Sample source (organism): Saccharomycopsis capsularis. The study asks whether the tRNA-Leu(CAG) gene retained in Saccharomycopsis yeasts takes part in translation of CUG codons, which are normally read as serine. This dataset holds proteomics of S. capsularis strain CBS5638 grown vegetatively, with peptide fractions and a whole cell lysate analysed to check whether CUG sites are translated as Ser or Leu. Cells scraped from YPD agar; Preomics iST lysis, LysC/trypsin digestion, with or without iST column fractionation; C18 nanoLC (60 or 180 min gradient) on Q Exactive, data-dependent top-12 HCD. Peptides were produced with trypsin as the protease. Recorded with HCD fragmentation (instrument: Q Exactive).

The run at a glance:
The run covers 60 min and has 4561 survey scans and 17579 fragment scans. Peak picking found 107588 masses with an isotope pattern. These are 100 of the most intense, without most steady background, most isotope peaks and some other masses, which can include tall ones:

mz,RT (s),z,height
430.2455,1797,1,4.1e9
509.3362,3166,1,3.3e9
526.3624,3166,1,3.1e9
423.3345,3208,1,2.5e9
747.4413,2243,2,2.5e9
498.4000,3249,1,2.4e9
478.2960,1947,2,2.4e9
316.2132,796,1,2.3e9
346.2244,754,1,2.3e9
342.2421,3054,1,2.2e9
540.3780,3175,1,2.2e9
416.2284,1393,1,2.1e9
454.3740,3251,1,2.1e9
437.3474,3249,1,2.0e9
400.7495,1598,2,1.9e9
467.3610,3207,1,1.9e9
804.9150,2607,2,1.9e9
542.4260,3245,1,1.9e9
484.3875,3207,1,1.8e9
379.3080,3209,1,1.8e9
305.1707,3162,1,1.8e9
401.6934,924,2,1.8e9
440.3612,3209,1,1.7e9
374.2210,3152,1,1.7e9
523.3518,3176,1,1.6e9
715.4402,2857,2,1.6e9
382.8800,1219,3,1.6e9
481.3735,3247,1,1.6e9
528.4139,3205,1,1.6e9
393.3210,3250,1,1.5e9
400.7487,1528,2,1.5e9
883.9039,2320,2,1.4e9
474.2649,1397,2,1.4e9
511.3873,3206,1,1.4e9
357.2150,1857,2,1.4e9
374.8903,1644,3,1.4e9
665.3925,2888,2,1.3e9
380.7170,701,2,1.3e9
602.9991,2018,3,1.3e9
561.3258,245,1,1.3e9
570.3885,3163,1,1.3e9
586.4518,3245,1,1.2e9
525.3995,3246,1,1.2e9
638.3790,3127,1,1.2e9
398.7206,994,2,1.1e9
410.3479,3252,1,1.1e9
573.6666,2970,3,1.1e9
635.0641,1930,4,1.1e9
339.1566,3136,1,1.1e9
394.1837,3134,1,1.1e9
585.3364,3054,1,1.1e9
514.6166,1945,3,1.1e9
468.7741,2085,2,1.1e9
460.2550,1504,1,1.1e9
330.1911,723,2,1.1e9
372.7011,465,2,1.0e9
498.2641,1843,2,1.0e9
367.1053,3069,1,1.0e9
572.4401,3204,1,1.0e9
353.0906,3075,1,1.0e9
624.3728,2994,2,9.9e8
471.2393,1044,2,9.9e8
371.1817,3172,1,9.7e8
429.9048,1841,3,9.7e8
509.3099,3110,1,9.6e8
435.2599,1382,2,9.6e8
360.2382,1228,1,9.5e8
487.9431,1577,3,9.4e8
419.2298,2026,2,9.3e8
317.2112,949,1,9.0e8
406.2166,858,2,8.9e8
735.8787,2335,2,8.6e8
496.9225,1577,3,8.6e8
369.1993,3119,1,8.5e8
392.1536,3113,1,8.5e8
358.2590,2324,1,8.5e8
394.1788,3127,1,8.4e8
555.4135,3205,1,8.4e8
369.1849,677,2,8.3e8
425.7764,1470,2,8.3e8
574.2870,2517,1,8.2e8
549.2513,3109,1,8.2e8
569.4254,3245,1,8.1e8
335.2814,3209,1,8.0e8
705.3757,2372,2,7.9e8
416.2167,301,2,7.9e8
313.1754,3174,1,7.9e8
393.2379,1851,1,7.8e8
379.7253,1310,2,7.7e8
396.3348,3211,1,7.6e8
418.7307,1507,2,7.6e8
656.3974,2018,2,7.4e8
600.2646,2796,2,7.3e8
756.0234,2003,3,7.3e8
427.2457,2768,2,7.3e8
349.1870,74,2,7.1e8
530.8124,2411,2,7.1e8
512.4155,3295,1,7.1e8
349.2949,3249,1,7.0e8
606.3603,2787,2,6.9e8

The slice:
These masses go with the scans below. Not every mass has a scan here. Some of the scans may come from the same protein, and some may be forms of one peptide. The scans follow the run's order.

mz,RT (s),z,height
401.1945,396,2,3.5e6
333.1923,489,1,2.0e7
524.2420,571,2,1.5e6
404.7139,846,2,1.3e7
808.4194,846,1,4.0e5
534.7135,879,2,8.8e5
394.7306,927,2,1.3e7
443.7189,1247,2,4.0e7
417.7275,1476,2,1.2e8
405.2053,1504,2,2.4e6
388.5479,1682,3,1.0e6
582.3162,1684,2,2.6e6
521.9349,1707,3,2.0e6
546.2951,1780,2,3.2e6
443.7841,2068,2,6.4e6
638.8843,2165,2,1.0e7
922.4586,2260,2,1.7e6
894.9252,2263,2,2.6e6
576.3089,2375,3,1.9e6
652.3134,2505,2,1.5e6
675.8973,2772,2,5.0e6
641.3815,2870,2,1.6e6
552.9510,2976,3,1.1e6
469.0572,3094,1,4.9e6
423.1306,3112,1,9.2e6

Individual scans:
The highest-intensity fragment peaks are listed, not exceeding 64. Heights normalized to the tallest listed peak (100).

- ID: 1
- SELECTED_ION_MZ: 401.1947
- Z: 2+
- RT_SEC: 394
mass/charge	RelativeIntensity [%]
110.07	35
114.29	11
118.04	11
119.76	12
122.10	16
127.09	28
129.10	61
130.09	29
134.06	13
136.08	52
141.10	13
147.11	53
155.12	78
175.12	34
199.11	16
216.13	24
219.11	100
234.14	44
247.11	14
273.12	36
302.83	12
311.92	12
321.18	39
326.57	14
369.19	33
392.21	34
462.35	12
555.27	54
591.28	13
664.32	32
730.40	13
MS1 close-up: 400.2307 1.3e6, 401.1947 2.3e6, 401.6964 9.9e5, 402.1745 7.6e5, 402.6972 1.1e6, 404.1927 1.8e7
Peptide candidates:
  M[Oxidation]VYASSK (prob. 99%)
From: Cofilin (DASC09_048600, A0AAV5QTG9, Saccharomycopsis crataegensis)
Annotation: y1-H2O 129.10; y1-NH3 130.09; Y immonium 136.08; y1 147.11; y2-H2O 216.13; a2 219.11; y2 234.14; b2 247.11; y3 321.18; p-CH4SO++ 369.19; y4 392.21; y5 555.27; b6-CH4SO 591.28

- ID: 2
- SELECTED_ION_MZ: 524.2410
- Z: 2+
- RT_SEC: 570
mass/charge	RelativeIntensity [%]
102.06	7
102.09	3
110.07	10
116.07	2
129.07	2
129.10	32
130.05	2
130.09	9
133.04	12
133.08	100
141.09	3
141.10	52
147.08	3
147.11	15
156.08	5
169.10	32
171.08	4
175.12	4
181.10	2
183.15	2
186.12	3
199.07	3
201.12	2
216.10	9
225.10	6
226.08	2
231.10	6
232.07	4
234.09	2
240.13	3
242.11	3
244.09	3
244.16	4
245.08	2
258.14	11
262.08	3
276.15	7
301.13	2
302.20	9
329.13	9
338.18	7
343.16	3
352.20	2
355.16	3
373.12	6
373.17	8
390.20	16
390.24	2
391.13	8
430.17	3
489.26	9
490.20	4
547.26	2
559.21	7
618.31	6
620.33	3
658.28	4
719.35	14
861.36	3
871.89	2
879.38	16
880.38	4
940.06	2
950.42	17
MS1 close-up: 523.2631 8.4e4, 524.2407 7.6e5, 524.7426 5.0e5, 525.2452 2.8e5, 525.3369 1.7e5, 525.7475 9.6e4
Peptide candidates:
  PAC[Carbamidomethyl]TEVNEK (prob. 99%)
From: Eukaryotic translation initiation factor 2 subunit gamma (DASC09_017110, A0AAV5QI75, Saccharomycopsis crataegensis)
Annotation: E immonium 102.06; y1-H2O 129.10; y1-NH3 130.09; C(cam) immonium 133.04; a2 141.10; y1 147.11; b2 169.10; NE-CO internal 216.10; NE-H2O internal 226.08; TE internal 231.10; AC[Carbamidomethyl] internal 232.07; C[Carbamidomethyl]T-CO internal 234.09; NE internal 244.09; y2-H2O 258.14; C[Carbamidomethyl]T internal 262.08; y2 276.15; a3 301.13; b3 329.13; EVN internal 343.16; C[Carbamidomethyl]TE-H2O internal 373.12; y3-NH3 373.17; y3 390.20; C[Carbamidomethyl]TE internal 391.13; b4 430.17; y4 489.26; C[Carbamidomethyl]TEV internal 490.20; b5 559.21; y5 618.31; b6 658.28; y6 719.35; y7 879.38; y8 950.42

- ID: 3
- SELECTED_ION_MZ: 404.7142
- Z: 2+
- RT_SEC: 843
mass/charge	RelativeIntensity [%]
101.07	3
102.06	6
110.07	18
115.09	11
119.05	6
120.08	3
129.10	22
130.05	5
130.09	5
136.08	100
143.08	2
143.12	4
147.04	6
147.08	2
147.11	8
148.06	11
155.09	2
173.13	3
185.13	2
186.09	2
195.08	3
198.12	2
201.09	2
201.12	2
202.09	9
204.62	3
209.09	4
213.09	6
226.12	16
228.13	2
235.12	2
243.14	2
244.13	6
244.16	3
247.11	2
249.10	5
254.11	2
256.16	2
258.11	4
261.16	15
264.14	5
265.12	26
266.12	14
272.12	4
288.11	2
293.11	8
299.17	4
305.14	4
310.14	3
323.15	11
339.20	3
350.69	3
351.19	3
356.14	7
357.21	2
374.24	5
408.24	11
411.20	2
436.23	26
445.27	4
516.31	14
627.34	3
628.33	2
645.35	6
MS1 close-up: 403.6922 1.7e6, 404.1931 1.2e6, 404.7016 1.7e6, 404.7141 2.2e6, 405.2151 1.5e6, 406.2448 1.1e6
Peptide candidates:
  YEAALNK (prob. 99%)
From: Phm7 protein (DASC09_040940, A0AAV5QPZ4, Saccharomycopsis crataegensis)
Annotation: E immonium 102.06; AA-CO internal 115.09; y1-H2O 129.10; y1-NH3 130.09; Y immonium 136.08; AA internal 143.08; y1 147.11; AL internal 185.13; EA internal 201.09; LN internal 228.13; y2-H2O 243.14; y2-NH3 244.13; EAA-H2O internal 254.11; AAL internal 256.16; y2 261.16; a2 265.12; EAA internal 272.12; b2 293.11; ALN internal 299.17; y3-NH3 357.21; y3 374.24; y4 445.27; y5 516.31; y6-H2O 627.34; y6-NH3 628.33; y6 645.35

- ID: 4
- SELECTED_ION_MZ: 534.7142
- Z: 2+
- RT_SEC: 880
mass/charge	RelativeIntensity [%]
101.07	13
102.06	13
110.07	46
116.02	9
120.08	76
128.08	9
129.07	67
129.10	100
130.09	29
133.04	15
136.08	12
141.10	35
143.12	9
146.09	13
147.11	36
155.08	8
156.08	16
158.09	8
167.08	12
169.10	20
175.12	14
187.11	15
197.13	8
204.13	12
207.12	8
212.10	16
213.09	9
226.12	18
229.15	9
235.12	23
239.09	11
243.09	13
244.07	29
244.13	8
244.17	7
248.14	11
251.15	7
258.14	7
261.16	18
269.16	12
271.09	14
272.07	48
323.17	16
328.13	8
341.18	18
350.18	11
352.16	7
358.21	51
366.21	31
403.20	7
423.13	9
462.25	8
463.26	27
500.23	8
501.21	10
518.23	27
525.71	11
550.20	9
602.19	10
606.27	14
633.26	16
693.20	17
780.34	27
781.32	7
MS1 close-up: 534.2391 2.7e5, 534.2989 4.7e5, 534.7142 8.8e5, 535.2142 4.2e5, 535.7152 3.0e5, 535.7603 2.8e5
Peptide candidates:
  QC[Carbamidomethyl]FDC[Carbamidomethyl]PNK (prob. 99%)
From: ADP-ribosylation factor GTPase-activating protein (DASC09_037940, A0AAV5QP69, Saccharomycopsis crataegensis)
Annotation: a1 101.07; F immonium 120.08; y1-H2O 129.10; y1-NH3 130.09; C(cam) immonium 133.04; y1 147.11; y2-NH3 244.13; y2 261.16; b2-H2O 271.09; b2-NH3 272.07; y3-NH3 341.18; y3 358.21; C[Carbamidomethyl]FD internal 423.13; y4-H2O 500.23; y4-NH3 501.21; y4 518.23; p-H2O++ 525.71; y5 633.26; b5-H2O 693.20; y6 780.34

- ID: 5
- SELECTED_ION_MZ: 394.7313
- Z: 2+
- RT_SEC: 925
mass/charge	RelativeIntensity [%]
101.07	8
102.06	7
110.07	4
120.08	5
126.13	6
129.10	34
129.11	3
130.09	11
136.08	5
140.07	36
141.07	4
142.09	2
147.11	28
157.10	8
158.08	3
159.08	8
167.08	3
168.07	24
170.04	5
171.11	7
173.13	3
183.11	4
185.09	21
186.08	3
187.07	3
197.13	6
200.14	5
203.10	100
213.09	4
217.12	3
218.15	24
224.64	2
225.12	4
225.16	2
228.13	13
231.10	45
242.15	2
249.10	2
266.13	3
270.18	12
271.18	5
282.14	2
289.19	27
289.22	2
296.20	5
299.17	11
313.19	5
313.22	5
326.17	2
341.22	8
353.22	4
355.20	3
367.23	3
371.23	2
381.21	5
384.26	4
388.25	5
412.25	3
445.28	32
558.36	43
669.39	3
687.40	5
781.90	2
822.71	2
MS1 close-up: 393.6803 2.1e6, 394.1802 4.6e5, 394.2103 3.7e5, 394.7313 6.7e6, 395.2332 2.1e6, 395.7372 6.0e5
Peptide candidates:
  TELGVAAK (prob. 99%)
From: Adenylate kinase (ADK1, A0AAV5QXF8, Saccharomycopsis crataegensis)
Annotation: E immonium 102.06; y1-H2O 129.10; y1-NH3 130.09; y1 147.11; GV internal 157.10; LG internal 171.11; y2-H2O 200.14; a2 203.10; b2-H2O 213.09; y2 218.15; GVA internal 228.13; b2 231.10; VAA internal 242.15; LGV internal 270.18; y3-H2O 271.18; y3 289.19; GVAA internal 299.17; b3-H2O 326.17; LGVA internal 341.22; y4-NH3 371.23; y4 388.25; y5 445.28; y6 558.36; y7-H2O 669.39; y7 687.40

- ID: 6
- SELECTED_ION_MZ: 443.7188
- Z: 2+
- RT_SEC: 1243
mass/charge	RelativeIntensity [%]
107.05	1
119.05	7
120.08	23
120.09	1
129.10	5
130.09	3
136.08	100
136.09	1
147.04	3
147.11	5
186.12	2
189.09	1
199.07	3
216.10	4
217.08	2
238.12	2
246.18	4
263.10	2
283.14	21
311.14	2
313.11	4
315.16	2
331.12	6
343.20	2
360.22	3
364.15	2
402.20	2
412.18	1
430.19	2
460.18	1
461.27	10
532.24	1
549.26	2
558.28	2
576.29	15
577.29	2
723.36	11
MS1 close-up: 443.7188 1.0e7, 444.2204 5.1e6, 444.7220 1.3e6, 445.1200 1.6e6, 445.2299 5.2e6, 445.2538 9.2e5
Peptide candidates:
  YFDTNVK (prob. 99%)
From: Mitochondrial import inner membrane translocase subunit (DASC09_033780, A0AAV5QMP7, Saccharomycopsis crataegensis)
Annotation: F immonium 120.08; y1-H2O 129.10; y1-NH3 130.09; Y immonium 136.08; y1 147.11; DT-CO internal 189.09; DT-H2O internal 199.07; TN internal 216.10; DT internal 217.08; y2 246.18; FD internal 263.10; a2 283.14; b2 311.14; DTN-H2O internal 313.11; TNV internal 315.16; DTN internal 331.12; y3-NH3 343.20; y3 360.22; FDT internal 364.15; DTNV internal 430.19; y4 461.27; y5-H2O 558.28; y5 576.29; y6 723.36

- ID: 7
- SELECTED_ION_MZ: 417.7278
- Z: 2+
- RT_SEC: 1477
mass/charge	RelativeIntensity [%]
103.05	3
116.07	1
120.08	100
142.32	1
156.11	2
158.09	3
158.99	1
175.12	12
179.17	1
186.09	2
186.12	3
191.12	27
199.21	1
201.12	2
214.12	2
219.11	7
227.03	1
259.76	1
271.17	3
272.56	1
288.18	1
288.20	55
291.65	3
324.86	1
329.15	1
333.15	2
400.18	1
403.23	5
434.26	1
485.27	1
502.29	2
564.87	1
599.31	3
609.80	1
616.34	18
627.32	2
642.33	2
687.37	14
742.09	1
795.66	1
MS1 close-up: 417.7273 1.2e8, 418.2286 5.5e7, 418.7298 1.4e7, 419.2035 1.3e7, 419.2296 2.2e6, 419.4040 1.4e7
Peptide candidates:
  FANVDIR (prob. 99%)
From: Ribosomal 40S subunit protein S16B (DASC09_007030, A0AAV5QEW7, Saccharomycopsis crataegensis)
Annotation: F immonium 120.08; y1-NH3 158.09; y1 175.12; AN internal 186.09; NV-CO internal 186.12; a2 191.12; NV internal 214.12; b2 219.11; y2-NH3 271.17; y2 288.20; NVD internal 329.15; b3 333.15; y3 403.23; y4-NH3 485.27; y4 502.29; y5-NH3 599.31; y5 616.34; y6 687.37

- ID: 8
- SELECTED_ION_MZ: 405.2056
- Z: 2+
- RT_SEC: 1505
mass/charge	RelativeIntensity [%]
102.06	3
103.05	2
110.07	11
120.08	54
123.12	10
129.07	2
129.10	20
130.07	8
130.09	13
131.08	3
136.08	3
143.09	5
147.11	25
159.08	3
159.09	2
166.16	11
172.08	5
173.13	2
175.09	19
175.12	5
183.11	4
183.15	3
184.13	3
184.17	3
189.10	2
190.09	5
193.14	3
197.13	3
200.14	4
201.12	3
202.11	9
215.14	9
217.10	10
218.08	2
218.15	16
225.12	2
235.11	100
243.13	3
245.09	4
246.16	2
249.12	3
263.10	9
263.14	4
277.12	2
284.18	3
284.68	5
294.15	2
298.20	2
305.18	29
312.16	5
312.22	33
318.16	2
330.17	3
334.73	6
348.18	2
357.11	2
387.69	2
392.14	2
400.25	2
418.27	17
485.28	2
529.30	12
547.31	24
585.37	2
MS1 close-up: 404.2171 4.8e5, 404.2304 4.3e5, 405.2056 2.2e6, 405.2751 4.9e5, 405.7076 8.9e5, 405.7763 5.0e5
Peptide candidates:
  DFEISAK (prob. 99%)
From: Adenyl-nucleotide exchange factor (DASC09_043090, A0AAV5QQF8, Saccharomycopsis crataegensis)
Annotation: E immonium 102.06; F immonium 120.08; y1-H2O 129.10; y1-NH3 130.09; SA-CO internal 131.08; y1 147.11; SA internal 159.08; y2-H2O 200.14; y2-NH3 201.12; EI-CO internal 215.14; y2 218.15; EI-H2O internal 225.12; a2 235.11; EI internal 243.13; b2-H2O 245.09; FE-CO internal 249.12; b2 263.10; FE internal 277.12; y3 305.18; EIS internal 330.17; b3 392.14; y4-H2O 400.25; y4 418.27; y5-H2O 529.30; y5 547.31

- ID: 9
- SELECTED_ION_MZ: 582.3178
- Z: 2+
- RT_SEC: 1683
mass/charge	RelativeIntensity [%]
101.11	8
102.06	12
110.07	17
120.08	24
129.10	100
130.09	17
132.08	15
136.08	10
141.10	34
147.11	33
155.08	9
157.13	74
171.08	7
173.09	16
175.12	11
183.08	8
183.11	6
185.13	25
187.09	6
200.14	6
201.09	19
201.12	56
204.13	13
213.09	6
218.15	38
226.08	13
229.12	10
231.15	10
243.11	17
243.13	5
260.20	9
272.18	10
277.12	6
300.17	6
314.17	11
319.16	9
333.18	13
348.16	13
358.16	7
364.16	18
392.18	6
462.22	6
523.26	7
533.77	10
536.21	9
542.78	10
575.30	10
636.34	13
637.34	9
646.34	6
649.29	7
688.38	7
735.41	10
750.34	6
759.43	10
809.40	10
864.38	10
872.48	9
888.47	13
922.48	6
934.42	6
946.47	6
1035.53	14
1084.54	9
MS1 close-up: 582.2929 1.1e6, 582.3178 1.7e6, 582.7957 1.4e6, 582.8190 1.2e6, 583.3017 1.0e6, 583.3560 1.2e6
Peptide candidates:
  KFEIEQLEK (prob. 90%)
From: Ribonuclease P/MRP protein subunit (DASC09_013680, A0AAV5QGZ8, Saccharomycopsis crataegensis)
Annotation: a1 101.11; E immonium 102.06; F immonium 120.08; y1-H2O 129.10; y1-NH3 130.09; y1 147.11; y5 646.34; y6 759.43; b7 888.47; y8 1035.53

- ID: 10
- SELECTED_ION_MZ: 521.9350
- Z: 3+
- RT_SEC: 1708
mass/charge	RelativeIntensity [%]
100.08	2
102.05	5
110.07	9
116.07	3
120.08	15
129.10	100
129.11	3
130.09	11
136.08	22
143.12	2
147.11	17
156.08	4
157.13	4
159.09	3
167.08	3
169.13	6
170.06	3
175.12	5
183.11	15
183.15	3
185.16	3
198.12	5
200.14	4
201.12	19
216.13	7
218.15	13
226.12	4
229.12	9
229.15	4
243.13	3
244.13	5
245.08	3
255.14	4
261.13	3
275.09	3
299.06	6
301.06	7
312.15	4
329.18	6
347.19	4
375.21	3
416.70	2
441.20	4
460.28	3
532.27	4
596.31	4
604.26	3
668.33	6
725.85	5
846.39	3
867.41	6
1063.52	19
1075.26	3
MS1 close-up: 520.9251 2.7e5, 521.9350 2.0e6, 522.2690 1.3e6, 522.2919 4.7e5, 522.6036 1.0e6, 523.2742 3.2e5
Peptide candidates: unassigned

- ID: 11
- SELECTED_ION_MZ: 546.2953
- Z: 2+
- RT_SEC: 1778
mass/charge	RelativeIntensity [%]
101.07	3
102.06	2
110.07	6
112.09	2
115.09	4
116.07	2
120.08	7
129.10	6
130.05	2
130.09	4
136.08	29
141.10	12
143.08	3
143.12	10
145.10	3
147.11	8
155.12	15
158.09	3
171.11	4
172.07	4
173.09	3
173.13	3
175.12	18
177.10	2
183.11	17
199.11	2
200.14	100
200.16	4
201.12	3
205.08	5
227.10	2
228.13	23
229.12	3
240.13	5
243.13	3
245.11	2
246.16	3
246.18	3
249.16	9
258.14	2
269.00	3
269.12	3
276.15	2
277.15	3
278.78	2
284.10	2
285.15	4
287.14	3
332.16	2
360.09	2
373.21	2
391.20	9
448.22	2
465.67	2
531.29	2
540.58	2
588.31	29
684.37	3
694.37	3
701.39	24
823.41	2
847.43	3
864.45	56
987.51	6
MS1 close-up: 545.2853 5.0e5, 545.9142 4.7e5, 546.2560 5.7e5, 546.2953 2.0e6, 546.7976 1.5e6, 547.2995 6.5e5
Peptide candidates:
  NIYIGNIER (prob. 85%)
  something unlisted (prob. 15%)
From: Mrn1 protein (DASC09_054870, A0AAV5QTA2, Saccharomycopsis crataegensis)
Annotation: E immonium 102.06; R-NH3 immonium 112.09; Y immonium 136.08; IG-CO internal 143.12; y1-NH3 158.09; IG internal 171.11; GN internal 172.07; y1 175.12; a2 200.14; b2 228.13; IE internal 243.13; IY-CO internal 249.16; IY internal 277.15; IGN internal 285.15; y2-NH3 287.14; b3 391.20; YIGN internal 448.22; y4 531.29; y5 588.31; y6-NH3 684.37; y6 701.39; y7-NH3 847.43; y7 864.45

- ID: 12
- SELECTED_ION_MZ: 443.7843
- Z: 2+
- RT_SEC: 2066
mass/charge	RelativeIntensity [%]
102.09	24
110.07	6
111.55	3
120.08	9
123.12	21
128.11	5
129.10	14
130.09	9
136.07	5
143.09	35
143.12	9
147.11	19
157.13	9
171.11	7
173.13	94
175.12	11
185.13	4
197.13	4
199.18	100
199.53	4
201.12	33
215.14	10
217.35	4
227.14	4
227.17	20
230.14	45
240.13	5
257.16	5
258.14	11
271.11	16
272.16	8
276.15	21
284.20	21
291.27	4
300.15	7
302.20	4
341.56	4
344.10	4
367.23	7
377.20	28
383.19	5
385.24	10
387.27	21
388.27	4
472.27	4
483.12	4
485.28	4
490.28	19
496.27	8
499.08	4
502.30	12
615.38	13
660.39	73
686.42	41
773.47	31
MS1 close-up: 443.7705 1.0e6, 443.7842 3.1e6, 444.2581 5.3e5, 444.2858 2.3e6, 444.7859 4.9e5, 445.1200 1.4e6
Peptide candidates:
  ILGLLTEK (prob. 99%)
From: SnoRNA-binding rRNA-processing protein (DASC09_024940, A0AAV5QKD4, Saccharomycopsis crataegensis)
Annotation: y1-H2O 129.10; y1-NH3 130.09; y1 147.11; a2 199.18; b2 227.17; y2-H2O 258.14; y2 276.15; b3 284.20; y3 377.20; GLLT internal 385.24; y4-H2O 472.27; y4 490.28; y6 660.39; y7 773.47

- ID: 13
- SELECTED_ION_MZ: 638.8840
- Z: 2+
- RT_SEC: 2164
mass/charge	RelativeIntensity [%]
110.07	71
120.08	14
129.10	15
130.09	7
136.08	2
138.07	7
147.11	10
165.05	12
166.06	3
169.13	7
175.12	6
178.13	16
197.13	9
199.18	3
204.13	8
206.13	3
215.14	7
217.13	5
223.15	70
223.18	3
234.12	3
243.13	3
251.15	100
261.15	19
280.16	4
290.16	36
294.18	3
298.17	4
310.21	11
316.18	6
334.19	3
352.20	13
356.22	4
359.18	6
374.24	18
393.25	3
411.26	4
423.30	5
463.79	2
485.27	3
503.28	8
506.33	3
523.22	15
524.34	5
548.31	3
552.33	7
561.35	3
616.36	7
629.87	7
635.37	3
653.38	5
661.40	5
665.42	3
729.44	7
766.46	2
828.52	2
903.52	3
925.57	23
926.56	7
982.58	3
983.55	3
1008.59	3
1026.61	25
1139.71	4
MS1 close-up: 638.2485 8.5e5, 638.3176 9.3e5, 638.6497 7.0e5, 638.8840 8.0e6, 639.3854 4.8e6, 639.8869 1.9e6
Peptide candidates: unidentified

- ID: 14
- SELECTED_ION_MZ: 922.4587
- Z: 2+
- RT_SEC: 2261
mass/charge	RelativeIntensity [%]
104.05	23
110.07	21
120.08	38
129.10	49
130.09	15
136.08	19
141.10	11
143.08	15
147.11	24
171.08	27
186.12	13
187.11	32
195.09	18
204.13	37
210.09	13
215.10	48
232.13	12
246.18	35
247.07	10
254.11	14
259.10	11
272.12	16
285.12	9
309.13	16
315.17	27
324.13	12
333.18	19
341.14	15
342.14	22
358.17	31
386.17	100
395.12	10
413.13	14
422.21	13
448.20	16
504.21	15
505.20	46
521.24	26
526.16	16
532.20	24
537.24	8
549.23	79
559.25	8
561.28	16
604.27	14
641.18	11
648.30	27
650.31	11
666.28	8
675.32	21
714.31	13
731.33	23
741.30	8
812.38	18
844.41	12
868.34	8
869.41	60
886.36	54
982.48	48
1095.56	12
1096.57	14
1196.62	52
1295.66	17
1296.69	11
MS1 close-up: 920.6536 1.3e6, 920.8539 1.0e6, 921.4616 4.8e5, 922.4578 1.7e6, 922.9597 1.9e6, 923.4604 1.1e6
Peptide candidates:
  [Delta:H(2)C(2)]-TSGNYVTVIGHNLEEGK (prob. 80%)
  [Delta:H(2)C(2)]-TSGNYVTIVGHNLEEGK (prob. 5%)
These differ by one swap of neighbours.
From: Ribosomal 60S subunit protein L2B (DASC09_063810, A0AAV5QVW7, Saccharomycopsis crataegensis), if the peptide is right
Annotation, taking the likeliest candidate: H immonium 110.07; y1-H2O 129.10; y1-NH3 130.09; Y immonium 136.08; y1 147.11; y2-H2O 186.12; a2 187.11; GH internal 195.09; y2 204.13; b2 215.10; b3-H2O 254.11; SGN internal 259.10; b3 272.12; GHN internal 309.13; y3-H2O 315.17; y3 333.18; a4 358.17; b4 386.17; IGHN internal 422.21; a5 521.24; b5-NH3 532.20; b5 549.23; b6 648.30; b7-H2O 731.33; b15-NH3++ 812.38; y11 1196.62

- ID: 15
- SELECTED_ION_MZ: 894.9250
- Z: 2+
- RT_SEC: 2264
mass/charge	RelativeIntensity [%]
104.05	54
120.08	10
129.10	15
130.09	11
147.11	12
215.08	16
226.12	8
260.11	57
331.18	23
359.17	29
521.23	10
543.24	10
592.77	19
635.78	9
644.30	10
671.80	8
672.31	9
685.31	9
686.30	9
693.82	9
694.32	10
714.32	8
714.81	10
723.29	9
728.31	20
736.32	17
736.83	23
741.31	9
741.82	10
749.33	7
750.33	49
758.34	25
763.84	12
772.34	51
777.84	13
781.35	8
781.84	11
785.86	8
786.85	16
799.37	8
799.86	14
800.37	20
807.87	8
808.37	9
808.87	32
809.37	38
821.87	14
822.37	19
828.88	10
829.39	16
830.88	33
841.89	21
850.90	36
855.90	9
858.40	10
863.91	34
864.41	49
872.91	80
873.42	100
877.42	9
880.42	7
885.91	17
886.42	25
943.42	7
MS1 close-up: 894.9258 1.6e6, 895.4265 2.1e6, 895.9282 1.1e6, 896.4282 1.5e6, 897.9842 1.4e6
Peptide candidates: no confident match

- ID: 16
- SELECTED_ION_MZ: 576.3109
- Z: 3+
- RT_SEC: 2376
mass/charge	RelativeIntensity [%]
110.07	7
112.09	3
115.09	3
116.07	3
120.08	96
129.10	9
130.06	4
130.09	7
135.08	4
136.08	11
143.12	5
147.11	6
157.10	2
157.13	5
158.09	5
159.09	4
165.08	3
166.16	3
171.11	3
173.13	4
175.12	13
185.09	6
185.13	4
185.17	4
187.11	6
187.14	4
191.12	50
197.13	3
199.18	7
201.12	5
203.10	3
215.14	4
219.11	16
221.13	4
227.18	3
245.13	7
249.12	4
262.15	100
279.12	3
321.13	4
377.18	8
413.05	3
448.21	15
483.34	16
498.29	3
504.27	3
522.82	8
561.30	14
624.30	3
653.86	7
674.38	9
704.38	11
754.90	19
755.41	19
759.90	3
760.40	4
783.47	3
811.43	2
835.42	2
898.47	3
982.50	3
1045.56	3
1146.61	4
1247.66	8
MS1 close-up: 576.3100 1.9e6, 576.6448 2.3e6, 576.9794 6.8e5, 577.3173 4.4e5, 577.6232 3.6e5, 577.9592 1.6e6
Peptide candidates: none found

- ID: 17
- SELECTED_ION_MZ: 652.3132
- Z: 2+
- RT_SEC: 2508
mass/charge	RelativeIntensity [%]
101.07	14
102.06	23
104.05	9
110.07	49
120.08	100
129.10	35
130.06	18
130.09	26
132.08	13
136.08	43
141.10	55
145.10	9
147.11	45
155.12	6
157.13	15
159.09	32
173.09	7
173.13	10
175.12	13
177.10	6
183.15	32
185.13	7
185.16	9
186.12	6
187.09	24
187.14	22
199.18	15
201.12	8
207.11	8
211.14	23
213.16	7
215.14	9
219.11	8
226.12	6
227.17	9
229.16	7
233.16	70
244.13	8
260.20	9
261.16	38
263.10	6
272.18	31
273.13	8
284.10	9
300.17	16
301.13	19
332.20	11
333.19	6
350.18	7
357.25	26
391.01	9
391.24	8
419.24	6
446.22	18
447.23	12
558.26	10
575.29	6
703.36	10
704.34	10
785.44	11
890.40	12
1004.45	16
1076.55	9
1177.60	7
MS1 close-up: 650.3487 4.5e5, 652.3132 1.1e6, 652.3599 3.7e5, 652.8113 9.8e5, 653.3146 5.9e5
Peptide candidates:
  LWNWEQNWK (prob. 99%)
From: Coatomer subunit beta' (DASC09_005770, A0AAV5QET5, Saccharomycopsis crataegensis)
Annotation: Q immonium 101.07; E immonium 102.06; y1-H2O 129.10; y1-NH3 130.09; y1 147.11; W immonium 159.09; a2 272.18; b2 300.17; y2 333.19; y3 447.23; y4 575.29; y5 704.34; y7 1004.45

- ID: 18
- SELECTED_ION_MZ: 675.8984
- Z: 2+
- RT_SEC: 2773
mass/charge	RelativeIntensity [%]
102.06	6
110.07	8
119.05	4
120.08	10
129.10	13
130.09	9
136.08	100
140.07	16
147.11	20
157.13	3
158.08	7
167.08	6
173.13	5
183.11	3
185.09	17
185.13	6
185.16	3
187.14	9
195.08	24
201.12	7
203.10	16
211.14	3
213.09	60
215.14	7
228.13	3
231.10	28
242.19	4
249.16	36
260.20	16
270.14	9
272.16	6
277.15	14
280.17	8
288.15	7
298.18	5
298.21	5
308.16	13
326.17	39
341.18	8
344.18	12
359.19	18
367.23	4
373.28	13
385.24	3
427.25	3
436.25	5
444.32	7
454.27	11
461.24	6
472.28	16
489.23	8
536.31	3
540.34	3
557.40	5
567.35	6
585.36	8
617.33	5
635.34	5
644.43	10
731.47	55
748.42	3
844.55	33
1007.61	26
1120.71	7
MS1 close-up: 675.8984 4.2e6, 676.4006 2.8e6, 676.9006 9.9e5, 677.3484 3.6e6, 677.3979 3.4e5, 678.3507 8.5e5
Peptide candidates:
  ETIYISSLALLK (prob. 99%)
From: Proteasome regulatory particle lid subunit (DASC09_020860, A0AAV5QJB0, Saccharomycopsis crataegensis)
Annotation: a1 102.06; y1-H2O 129.10; y1-NH3 130.09; Y immonium 136.08; y1 147.11; LA-CO internal 157.13; IS-CO internal 173.13; IS-H2O internal 183.11; LA internal 185.13; TI-CO internal 187.14; IS internal 201.12; a2 203.10; b2-H2O 213.09; TI internal 215.14; b2 231.10; y2-H2O 242.19; IY-CO internal 249.16; y2 260.20; ISS-H2O internal 270.14; SLA internal 272.16; IY internal 277.15; ISS internal 288.15; LAL internal 298.21; b3-H2O 326.17; b3 344.18; SSLA internal 359.19; y3 373.28; SLAL internal 385.24; y4 444.32; b4-H2O 489.23; y5 557.40; y6 644.43; y7 731.47; y8 844.55; y9 1007.61; y10 1120.71

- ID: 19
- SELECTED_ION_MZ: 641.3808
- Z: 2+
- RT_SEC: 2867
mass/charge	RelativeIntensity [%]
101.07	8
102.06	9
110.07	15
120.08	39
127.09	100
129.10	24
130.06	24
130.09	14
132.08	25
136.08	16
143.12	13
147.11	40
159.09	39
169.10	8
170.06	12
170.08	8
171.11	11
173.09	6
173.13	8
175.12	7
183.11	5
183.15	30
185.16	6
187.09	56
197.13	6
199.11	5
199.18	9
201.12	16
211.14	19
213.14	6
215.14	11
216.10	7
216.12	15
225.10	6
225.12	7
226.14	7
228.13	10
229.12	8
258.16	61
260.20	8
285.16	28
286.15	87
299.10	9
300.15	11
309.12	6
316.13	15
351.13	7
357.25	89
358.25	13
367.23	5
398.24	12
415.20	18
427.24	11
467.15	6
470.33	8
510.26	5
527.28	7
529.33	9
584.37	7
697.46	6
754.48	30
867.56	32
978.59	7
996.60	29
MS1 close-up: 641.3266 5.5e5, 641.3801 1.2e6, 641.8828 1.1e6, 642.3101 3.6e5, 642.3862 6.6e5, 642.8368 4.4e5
Peptide candidates:
  VWELGINIPIK (prob. 99%)
From: Pre-mRNA-processing factor 17 (DASC09_052770, A0AAV5QTP8, Saccharomycopsis crataegensis)
Annotation: E immonium 102.06; y1-H2O 129.10; y1-NH3 130.09; LG-CO internal 143.12; y1 147.11; W immonium 159.09; LG internal 171.11; IP-CO internal 183.15; IP internal 211.14; IN internal 228.13; a2 258.16; y2 260.20; GIN internal 285.16; b2 286.15; ELG internal 300.15; WE internal 316.13; y3 357.25; LGIN internal 398.24; b3 415.20; y4 470.33; y5 584.37; y6 697.46; y7 754.48; y8 867.56; y9-H2O 978.59; y9 996.60

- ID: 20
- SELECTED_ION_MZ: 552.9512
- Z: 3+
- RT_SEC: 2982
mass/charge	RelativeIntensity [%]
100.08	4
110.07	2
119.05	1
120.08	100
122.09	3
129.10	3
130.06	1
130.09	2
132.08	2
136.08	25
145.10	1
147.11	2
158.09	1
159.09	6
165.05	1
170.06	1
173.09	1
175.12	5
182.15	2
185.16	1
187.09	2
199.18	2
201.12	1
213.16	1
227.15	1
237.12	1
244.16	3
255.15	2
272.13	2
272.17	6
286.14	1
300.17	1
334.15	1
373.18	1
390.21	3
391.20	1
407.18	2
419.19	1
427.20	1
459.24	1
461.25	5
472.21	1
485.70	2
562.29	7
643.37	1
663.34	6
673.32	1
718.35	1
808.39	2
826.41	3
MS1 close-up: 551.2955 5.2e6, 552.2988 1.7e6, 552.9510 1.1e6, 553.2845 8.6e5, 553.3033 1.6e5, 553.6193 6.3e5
Peptide candidates:
  WIGDVFLYTTATNR (prob. 99%)
From: Coatomer subunit beta' (DASC09_005770, A0AAV5QET5, Saccharomycopsis crataegensis)
Annotation: F immonium 120.08; Y immonium 136.08; TA-CO internal 145.10; y1-NH3 158.09; W immonium 159.09; TA internal 173.09; y1 175.12; GDV internal 272.13; a2 272.17; IGD internal 286.14; b2 300.17; y3-NH3 373.18; y3 390.21; GDVF internal 419.19; y4 461.25; y5 562.29; y6 663.34; b6 718.35; y7-H2O 808.39; y7 826.41

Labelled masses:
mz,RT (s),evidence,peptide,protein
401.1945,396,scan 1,M[Oxidation]VYASSK,Cofilin (A0AAV5QTG9)
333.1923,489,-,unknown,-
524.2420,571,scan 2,PAC[Carbamidomethyl]TEVNEK,Eukaryotic translation initiation factor 2 subunit gamma (A0AAV5QI75)
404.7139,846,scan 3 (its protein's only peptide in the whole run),YEAALNK,Phm7 protein (A0AAV5QPZ4) (rests on one peptide)
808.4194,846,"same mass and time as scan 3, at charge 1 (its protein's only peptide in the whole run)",YEAALNK,Phm7 protein (A0AAV5QPZ4) (rests on one peptide)
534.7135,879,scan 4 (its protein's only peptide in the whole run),QC[Carbamidomethyl]FDC[Carbamidomethyl]PNK,ADP-ribosylation factor GTPase-activating protein (A0AAV5QP69) (rests on one peptide)
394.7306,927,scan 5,TELGVAAK,ADK1
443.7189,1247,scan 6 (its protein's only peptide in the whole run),YFDTNVK,Mitochondrial import inner membrane translocase subunit (A0AAV5QMP7) (rests on one peptide)
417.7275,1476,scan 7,FANVDIR,Ribosomal 40S subunit protein S16B (A0AAV5QEW7)
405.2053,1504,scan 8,DFEISAK,Adenyl-nucleotide exchange factor (A0AAV5QQF8)
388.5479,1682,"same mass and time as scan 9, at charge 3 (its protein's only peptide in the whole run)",KFEIEQLEK,Ribonuclease P/MRP protein subunit (A0AAV5QGZ8) (rests on one peptide)
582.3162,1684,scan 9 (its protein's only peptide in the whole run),KFEIEQLEK,Ribonuclease P/MRP protein subunit (A0AAV5QGZ8) (rests on one peptide)
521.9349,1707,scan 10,unknown,-
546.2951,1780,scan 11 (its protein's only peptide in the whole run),NIYIGNIER,Mrn1 protein (A0AAV5QTA2) (rests on one peptide)
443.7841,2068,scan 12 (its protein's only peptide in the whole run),ILGLLTEK,SnoRNA-binding rRNA-processing protein (A0AAV5QKD4) (rests on one peptide)
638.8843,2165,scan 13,unknown,-
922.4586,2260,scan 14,[Delta:H(2)C(2)]-TSGNYVTVIGHNLEEGK (uncertain),"Ribosomal 60S subunit protein L2B (A0AAV5QVW7), if the peptide is right"
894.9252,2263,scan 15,unknown,-
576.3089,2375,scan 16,unknown,-
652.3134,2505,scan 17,LWNWEQNWK,Coatomer subunit beta' (A0AAV5QET5)
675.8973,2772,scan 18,ETIYISSLALLK,Proteasome regulatory particle lid subunit (A0AAV5QJB0)
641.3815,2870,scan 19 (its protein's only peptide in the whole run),VWELGINIPIK,Pre-mRNA-processing factor 17 (A0AAV5QTP8) (rests on one peptide)
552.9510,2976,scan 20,WIGDVFLYTTATNR,Coatomer subunit beta' (A0AAV5QET5)
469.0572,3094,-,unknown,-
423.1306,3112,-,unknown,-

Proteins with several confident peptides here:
- Scans 17 and 20: 2 peptides of Coatomer subunit beta' (DASC09_005770, A0AAV5QET5, Saccharomycopsis crataegensis). These scans cover residues 123-131 and 547-560 of its 859 residues.